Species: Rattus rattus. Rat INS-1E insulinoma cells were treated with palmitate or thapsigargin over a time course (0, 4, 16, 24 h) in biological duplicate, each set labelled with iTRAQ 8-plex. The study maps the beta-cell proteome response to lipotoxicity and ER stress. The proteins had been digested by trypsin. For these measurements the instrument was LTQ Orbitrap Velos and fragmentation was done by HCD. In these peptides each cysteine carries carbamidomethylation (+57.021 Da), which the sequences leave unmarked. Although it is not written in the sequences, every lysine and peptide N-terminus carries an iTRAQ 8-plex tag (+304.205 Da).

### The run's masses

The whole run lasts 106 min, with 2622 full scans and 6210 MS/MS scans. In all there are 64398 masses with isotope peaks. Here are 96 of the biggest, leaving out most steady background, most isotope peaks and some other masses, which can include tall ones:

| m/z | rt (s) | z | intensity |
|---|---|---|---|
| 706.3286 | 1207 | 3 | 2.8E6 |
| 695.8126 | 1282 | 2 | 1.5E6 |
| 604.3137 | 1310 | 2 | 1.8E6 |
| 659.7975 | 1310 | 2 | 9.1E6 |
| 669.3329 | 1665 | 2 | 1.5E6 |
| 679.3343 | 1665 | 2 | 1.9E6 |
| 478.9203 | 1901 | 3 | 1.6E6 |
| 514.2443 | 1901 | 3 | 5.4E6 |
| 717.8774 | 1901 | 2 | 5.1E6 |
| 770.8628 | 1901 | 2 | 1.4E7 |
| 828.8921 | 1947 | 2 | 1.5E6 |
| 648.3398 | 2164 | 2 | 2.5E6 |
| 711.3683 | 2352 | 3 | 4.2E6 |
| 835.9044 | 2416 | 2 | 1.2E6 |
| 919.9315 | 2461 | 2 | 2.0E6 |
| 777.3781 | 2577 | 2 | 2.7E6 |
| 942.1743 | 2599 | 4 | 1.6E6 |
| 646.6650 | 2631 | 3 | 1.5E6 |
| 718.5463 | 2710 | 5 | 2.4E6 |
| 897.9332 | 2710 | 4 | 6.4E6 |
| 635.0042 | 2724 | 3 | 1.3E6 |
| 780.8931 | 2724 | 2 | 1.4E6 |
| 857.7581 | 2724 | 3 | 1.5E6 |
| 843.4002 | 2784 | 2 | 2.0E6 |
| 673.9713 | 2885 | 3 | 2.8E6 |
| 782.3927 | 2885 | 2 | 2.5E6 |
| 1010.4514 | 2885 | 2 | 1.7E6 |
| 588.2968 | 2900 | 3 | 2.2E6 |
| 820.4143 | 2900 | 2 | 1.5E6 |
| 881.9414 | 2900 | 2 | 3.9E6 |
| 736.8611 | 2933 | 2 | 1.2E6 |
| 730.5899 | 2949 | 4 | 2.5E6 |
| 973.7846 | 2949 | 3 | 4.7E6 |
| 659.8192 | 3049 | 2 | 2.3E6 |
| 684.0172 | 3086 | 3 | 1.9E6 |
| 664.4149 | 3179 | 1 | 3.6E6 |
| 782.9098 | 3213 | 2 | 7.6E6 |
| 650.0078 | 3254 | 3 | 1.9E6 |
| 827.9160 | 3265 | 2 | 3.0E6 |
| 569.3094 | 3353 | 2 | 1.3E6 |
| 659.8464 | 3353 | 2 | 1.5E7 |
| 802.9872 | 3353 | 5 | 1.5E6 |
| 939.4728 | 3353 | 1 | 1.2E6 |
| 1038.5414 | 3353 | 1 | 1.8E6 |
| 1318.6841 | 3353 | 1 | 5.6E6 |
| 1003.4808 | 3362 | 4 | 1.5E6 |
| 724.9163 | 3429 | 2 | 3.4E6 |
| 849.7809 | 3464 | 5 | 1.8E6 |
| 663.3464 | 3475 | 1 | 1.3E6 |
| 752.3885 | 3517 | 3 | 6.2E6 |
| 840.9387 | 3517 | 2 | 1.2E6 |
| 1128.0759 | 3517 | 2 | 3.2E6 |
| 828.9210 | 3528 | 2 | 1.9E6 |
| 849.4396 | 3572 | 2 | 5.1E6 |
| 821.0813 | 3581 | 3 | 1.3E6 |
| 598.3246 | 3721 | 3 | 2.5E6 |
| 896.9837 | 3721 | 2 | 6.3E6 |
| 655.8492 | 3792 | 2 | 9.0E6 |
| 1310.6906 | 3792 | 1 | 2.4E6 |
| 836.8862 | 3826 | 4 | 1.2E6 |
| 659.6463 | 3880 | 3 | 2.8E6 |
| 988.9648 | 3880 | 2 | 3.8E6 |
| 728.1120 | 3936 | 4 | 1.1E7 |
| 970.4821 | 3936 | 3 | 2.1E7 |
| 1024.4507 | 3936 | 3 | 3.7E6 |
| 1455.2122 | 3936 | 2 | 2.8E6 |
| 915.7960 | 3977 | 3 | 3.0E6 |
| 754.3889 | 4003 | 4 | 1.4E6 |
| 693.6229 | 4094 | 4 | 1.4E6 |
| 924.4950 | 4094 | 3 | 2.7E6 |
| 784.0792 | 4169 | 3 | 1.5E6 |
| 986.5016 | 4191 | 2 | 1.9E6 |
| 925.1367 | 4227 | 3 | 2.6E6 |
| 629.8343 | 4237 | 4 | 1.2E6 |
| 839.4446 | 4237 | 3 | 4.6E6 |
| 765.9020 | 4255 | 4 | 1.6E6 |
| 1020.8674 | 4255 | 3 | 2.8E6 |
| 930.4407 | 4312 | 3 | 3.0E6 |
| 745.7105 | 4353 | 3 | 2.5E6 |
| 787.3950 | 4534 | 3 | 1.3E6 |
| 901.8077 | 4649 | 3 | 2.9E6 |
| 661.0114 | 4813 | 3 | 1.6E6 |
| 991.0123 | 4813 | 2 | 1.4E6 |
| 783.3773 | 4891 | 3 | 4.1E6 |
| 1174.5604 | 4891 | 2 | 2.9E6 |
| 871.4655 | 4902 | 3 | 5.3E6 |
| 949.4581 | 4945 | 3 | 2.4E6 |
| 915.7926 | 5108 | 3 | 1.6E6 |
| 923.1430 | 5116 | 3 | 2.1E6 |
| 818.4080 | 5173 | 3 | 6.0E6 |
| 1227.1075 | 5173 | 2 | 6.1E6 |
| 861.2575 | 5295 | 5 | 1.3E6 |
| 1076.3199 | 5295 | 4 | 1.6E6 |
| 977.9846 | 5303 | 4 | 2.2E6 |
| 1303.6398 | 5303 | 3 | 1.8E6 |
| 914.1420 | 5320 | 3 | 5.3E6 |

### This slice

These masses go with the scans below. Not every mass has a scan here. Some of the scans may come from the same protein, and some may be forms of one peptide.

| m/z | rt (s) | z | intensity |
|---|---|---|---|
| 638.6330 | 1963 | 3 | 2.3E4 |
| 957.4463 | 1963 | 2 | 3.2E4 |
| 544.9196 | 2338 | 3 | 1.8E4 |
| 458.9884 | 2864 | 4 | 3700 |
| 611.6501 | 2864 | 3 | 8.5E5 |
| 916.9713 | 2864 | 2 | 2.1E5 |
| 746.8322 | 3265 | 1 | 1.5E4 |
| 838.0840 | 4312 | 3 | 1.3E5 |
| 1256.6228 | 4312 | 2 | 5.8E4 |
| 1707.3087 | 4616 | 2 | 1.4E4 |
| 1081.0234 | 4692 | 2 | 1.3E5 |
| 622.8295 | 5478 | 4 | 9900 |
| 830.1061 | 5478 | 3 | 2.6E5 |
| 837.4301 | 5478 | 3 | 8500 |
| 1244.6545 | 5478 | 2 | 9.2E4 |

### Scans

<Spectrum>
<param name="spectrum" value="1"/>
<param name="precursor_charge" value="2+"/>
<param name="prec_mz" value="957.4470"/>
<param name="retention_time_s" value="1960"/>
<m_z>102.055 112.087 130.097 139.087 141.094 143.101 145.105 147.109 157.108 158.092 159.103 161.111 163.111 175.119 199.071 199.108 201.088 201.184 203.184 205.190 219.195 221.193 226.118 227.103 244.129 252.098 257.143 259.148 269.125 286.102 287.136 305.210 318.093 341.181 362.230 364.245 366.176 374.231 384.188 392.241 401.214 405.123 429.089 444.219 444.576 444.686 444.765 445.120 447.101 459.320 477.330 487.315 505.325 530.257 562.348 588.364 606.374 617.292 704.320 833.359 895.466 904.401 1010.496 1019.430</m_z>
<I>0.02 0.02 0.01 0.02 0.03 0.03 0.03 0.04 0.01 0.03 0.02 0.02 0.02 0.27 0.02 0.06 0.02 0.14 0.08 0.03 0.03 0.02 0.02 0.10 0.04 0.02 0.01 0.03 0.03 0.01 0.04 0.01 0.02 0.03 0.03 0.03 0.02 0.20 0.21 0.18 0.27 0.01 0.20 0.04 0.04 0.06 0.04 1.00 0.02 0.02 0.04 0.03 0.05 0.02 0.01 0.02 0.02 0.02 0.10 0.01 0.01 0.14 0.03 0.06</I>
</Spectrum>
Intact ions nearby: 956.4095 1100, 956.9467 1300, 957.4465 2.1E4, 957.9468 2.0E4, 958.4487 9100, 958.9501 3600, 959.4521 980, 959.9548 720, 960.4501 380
Fragment matches:
immonium E: 102.055
immonium R-17: 112.087
y(1)-18: 157.108
y(1)-17: 158.092
y(1): 175.119
y(2)-17: 287.136
tag ion: 305.210
internal SDD: 318.093
a(1): 364.245
y(3)-17: 384.188
b(1): 392.241
y(3): 401.214
internal SSDD: 405.123
a(2): 477.330
b(2)-18: 487.315
b(2): 505.325
y(4): 530.257
b(3)-18: 588.364
b(3): 606.374
y(5): 617.292
y(6): 704.320
y(7): 833.359
b(6): 895.466
y(8): 904.401
b(7): 1010.496
y(9): 1019.430
Assignment: SLTSSDDAESSEPER (very strong)

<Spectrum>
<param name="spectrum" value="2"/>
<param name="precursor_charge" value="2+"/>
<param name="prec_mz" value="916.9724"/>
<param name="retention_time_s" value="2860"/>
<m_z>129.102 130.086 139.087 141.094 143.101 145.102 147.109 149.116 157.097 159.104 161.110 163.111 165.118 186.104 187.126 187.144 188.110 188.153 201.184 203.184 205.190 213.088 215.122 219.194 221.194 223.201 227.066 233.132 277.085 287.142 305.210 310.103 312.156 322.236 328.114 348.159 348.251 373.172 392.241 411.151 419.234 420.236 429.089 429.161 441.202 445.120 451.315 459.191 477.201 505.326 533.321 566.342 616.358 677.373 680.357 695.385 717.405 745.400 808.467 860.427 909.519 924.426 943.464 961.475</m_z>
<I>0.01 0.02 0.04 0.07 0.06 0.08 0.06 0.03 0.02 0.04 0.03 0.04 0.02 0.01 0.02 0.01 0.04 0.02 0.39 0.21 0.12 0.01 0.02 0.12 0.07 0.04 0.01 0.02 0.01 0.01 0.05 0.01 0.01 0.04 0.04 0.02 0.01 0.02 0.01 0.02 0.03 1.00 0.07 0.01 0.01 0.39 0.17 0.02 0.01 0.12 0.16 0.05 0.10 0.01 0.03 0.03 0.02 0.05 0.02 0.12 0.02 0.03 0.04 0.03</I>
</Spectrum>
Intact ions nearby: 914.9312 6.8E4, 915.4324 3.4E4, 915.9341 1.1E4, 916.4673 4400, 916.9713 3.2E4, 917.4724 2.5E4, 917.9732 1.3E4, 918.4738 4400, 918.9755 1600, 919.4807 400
Fragment matches:
tag ion: 305.210
a(1): 392.241
b(1): 420.236
y(1): 451.315
a(2): 505.326
b(2): 533.321
y(2): 566.342
b(3)-64: 616.358
y(3)-18: 677.373
b(3): 680.357
y(3): 695.385
b(4)-64: 745.400
y(4): 808.467
b(5)-64: 860.427
y(5): 909.519
b(5): 924.426
b(6)-64: 961.475
Assignment: DIM(ox)EDTIEDK (very strong)

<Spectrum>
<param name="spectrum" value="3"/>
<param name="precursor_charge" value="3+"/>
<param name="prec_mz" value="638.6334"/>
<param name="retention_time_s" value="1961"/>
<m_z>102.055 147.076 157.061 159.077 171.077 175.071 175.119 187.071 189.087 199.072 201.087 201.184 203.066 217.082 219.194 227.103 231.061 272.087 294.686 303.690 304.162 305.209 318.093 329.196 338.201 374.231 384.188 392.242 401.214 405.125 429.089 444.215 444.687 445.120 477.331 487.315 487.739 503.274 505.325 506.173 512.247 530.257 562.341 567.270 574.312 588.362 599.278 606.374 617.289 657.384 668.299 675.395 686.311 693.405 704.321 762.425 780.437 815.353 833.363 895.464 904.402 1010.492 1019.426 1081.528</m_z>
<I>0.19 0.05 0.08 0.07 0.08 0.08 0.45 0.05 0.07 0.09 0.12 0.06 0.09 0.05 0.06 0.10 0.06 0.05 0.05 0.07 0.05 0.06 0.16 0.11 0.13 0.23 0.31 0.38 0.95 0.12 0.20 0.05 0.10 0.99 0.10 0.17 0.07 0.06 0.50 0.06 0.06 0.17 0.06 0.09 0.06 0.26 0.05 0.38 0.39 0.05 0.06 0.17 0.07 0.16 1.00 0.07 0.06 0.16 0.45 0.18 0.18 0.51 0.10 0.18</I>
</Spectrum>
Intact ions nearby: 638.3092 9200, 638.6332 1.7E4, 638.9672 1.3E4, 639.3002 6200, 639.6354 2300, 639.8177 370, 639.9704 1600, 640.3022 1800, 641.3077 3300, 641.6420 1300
The same neutral mass as scan 1, at another charge and at about the same time. The peaks in common include that scan's y(1), y(3), y(4), y(5), y(6), y(7), y(8) and y(9).
Fragment matches:
immonium E: 102.055
internal SS-28: 147.076
internal SS-18: 157.061
internal DA-28: 159.077
internal TS-18: 171.077
internal SS: 175.071
y(1): 175.119
internal DA: 187.071
internal TS: 189.087
internal ES-18: 199.072
internal AE: 201.087
internal SD: 203.066
internal ES: 217.082
internal EP: 227.103
internal DD: 231.061
y(2): 304.162
tag ion: 305.209
internal SDD: 318.093
y(3)-17: 384.188
b(1): 392.242
y(3): 401.214
internal SSDD: 405.125
a(2): 477.331
b(2)-18: 487.315
b(2): 505.325
y(4)-18: 512.247
y(4): 530.257
b(3)-18: 588.362
y(5)-18: 599.278
b(3): 606.374
y(5): 617.289
b(4)-18: 675.395
y(6)-18: 686.311
b(4): 693.405
y(6): 704.321
b(5)-18: 762.425
b(5): 780.437
y(7)-18: 815.353
y(7): 833.363
b(6): 895.464
y(8): 904.402
b(7): 1010.492
y(9): 1019.426
b(8): 1081.528
Assignment: SLTSSDDAESSEPER (very strong)

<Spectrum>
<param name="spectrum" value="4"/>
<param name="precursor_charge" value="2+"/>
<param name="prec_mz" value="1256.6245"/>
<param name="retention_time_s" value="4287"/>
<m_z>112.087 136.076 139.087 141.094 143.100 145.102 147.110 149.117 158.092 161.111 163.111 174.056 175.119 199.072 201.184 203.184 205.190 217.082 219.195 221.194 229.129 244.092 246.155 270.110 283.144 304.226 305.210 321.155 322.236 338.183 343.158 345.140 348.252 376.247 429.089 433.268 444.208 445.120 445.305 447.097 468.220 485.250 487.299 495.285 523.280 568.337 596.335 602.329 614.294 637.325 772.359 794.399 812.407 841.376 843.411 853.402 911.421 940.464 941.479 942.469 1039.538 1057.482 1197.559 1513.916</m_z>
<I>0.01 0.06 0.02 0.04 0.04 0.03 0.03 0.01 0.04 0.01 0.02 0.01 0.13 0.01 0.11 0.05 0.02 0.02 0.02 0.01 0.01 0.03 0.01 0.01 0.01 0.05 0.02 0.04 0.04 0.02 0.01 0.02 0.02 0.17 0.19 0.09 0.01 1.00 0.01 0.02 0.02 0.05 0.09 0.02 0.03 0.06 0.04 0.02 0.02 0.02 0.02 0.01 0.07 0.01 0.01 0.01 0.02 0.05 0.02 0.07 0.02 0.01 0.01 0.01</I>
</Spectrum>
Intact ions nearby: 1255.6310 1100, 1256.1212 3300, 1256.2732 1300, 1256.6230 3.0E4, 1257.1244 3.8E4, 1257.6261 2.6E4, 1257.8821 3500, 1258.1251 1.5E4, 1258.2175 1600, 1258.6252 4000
Fragment matches:
immonium R-17: 112.087
immonium Y: 136.076
y(1)-17: 158.092
y(1): 175.119
tag ion: 305.210
y(2)-17: 321.155
y(2): 338.183
internal DQV: 343.158
internal TDQ: 345.140
a(1): 348.252
b(1): 376.247
b(2): 433.268
internal TDQV: 444.208
y(3)-17: 468.220
y(3): 485.250
a(3): 568.337
b(3): 596.335
y(4): 614.294
y(6): 772.359
b(5)-18: 794.399
b(5): 812.407
y(7): 843.411
b(6): 940.464
b(6) M+1: 941.479
y(8): 942.469
b(7): 1039.538
y(9): 1057.482
y(11)-64: 1197.559
Assignment: AGYTDQVVIGM(ox)DVAASEFYR (very strong)

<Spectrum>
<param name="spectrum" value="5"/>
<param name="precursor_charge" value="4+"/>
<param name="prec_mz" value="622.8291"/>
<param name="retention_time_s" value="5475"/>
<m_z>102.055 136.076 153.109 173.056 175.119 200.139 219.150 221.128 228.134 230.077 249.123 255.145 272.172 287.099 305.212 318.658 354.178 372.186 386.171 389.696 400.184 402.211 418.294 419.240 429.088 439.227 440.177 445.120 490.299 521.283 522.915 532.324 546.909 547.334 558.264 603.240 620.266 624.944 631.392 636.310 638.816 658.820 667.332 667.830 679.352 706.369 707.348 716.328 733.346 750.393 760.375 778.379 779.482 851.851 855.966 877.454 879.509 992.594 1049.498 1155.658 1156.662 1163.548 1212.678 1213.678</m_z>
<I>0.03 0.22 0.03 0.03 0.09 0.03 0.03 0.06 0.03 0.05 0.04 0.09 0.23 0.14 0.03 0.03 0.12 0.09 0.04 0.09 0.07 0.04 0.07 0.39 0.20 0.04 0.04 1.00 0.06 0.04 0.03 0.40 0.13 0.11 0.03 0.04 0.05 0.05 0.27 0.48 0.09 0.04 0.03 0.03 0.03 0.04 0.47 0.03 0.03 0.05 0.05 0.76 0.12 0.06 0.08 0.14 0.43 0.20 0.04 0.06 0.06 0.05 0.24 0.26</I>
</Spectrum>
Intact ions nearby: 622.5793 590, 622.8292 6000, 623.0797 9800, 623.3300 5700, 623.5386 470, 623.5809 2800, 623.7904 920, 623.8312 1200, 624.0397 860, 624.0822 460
Fragment matches:
immonium Y: 136.076
internal GD: 173.056
y(1): 175.119
internal NI-28: 200.139
internal TF-28: 221.128
internal NI: 228.134
internal DN: 230.077
internal TF: 249.123
y(2)-17: 255.145
y(2): 272.172
internal GDN: 287.099
tag ion: 305.212
internal VGDN: 386.171
internal GDNI: 400.184
y(3)-17: 402.211
y(3): 419.240
b(2): 521.283
y(4): 532.324
y(5): 631.392
b(3): 636.310
a(4): 679.352
b(4): 707.348
b(5)-18: 760.375
y(15)^2: 855.966
b(6): 877.454
y(7): 879.509
y(8): 992.594
b(8): 1049.498
y(9): 1155.658
y(9) M+1: 1156.662
b(9): 1163.548
y(10): 1212.678
y(10) M+1: 1213.678
Assignment: DTDAAVGDNIGYITFVLFPR (very strong)

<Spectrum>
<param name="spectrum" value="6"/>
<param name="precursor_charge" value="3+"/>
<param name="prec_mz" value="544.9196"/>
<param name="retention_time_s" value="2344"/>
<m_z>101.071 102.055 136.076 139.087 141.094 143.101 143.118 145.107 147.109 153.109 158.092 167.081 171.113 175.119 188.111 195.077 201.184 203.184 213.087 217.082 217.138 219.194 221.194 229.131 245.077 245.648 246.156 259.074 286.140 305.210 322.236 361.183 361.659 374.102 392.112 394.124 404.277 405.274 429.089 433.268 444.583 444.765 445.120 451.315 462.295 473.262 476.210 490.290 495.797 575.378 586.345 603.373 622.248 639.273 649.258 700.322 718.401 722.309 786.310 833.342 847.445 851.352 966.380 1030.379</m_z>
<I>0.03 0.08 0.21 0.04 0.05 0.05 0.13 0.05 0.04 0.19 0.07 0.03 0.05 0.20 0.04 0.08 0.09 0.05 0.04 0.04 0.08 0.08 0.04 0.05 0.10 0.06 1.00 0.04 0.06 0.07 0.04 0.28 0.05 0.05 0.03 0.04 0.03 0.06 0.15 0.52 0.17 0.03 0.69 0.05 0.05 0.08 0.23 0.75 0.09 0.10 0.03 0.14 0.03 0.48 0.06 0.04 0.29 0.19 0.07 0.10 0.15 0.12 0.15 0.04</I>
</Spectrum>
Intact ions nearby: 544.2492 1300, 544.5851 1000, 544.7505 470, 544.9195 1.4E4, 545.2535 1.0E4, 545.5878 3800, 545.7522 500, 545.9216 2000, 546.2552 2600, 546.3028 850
Fragment matches:
immonium Q: 101.071
immonium E: 102.055
immonium Y: 136.076
internal GL-28: 143.118
y(1)-17: 158.092
internal GL: 171.113
y(1): 175.119
internal DE-28: 217.082
y(2)-17: 229.131
internal DE: 245.077
y(2): 246.156
internal GLD: 286.140
tag ion: 305.210
y(3): 361.183
internal DEM(ox)-18: 374.102
internal DEM(ox): 392.112
internal YDD: 394.124
a(1): 405.274
b(1): 433.268
a(2): 462.295
b(2)-17: 473.262
y(4): 476.210
b(2): 490.290
a(3): 575.378
b(3)-17: 586.345
b(3): 603.373
y(5)-17: 622.248
y(5): 639.273
b(4): 718.401
y(6)-64: 722.309
y(6): 786.310
b(5): 847.445
y(7)-64: 851.352
y(8)-64: 966.380
y(8): 1030.379
Assignment: QGLDEM(ox)YDDAR (very strong)

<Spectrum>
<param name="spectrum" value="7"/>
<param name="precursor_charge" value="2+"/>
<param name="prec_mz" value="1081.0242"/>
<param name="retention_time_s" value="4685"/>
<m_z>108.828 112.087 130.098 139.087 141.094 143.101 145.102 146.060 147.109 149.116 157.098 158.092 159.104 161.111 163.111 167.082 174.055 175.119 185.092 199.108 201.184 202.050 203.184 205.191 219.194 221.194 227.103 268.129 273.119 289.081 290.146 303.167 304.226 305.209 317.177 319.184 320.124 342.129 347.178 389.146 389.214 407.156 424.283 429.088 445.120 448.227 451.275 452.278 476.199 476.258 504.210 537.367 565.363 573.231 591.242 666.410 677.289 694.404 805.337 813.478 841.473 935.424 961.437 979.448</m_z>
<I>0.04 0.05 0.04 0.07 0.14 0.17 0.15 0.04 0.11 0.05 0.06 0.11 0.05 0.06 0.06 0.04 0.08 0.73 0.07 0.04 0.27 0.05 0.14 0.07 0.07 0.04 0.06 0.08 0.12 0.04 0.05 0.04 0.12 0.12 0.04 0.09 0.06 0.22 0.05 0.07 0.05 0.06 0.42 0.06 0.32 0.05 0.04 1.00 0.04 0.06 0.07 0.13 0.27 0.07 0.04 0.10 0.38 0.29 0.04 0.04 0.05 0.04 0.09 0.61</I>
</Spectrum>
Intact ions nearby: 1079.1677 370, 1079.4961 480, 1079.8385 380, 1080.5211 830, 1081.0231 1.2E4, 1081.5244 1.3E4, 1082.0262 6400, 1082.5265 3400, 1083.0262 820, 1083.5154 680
Fragment matches: none
Assignment: not identified

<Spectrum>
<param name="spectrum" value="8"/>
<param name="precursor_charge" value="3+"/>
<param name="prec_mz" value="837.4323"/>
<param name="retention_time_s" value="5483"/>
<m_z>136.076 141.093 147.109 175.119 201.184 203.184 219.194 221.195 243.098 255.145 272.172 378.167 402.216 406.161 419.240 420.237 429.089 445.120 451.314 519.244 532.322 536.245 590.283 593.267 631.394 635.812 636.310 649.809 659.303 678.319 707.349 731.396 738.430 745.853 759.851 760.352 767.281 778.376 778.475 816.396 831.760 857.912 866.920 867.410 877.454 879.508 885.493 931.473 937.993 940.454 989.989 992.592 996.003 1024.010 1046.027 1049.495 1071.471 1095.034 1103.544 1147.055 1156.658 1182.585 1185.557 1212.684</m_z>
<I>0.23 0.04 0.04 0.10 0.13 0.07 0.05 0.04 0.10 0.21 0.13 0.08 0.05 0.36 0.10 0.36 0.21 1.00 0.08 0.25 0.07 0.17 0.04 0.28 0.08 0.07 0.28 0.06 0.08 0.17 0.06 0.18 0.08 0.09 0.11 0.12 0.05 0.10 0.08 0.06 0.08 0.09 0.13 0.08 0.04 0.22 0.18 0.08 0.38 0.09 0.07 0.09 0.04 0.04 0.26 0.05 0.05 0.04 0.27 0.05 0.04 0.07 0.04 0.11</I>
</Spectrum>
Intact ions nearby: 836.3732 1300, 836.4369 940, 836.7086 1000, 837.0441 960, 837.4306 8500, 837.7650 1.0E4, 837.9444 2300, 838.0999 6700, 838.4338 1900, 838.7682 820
Against scan 5, the neutral mass is about 21.99 Da heavier. Recurring here: scan 5's y(1), y(2), y(3), y(4), y(5), y(7), y(8) and y(10). Moved by the same mass: scan 5's b(8) to 1071.471.
Fragment matches:
immonium Y: 136.076
y(1): 175.119
y(2)-17: 255.145
y(2): 272.172
y(3)-17: 402.216
y(3): 419.240
b(1): 420.237
y(4): 532.322
y(5): 631.394
b(3): 636.310
b(4): 707.349
b(5): 778.376
prec-17^3: 831.760
b(6): 877.454
y(7): 879.508
y(17)^2: 937.993
y(8): 992.592
y(19)^2: 1046.027
b(8): 1071.471
y(10): 1212.684
Assignment: DTDAAVGDNIGYITFVLFPR + a sodium ion in place of a proton (+21.982 Da) (site open) (strong)

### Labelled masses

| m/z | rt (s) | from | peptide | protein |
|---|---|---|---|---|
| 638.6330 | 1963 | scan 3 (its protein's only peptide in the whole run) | SLTSSDDAESSEPER | Bod1l1 (rests on one peptide) |
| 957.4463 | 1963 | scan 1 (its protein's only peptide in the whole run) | SLTSSDDAESSEPER | Bod1l1 (rests on one peptide) |
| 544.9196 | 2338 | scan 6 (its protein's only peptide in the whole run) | QGLDEM(ox)YDDAR | Rufy2 (rests on one peptide) |
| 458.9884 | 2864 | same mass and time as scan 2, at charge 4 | DIM(ox)EDTIEDK | Stxbp1 (or a close relative) |
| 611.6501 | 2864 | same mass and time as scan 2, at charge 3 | DIM(ox)EDTIEDK | Stxbp1 (or a close relative) |
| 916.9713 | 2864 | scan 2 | DIM(ox)EDTIEDK | Stxbp1 (or a close relative) |
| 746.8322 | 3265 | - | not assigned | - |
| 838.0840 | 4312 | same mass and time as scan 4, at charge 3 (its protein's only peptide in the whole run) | AGYTDQVVIGM(ox)DVAASEFYR | Eno1 (rests on one peptide) |
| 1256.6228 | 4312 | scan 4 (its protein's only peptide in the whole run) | AGYTDQVVIGM(ox)DVAASEFYR | Eno1 (rests on one peptide) |
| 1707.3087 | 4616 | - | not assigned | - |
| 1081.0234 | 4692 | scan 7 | not assigned | - |
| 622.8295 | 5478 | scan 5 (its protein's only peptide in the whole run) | DTDAAVGDNIGYITFVLFPR | Arpc2 (rests on one peptide) |
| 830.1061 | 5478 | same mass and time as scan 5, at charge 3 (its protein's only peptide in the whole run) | DTDAAVGDNIGYITFVLFPR | Arpc2 (rests on one peptide) |
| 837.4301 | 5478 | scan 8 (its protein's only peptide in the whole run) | DTDAAVGDNIGYITFVLFPR with a sodium ion in place of a proton (+21.982 Da) (unlocalised) | Arpc2 (rests on one peptide) |
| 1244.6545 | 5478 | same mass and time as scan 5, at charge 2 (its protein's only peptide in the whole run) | DTDAAVGDNIGYITFVLFPR | Arpc2 (rests on one peptide) |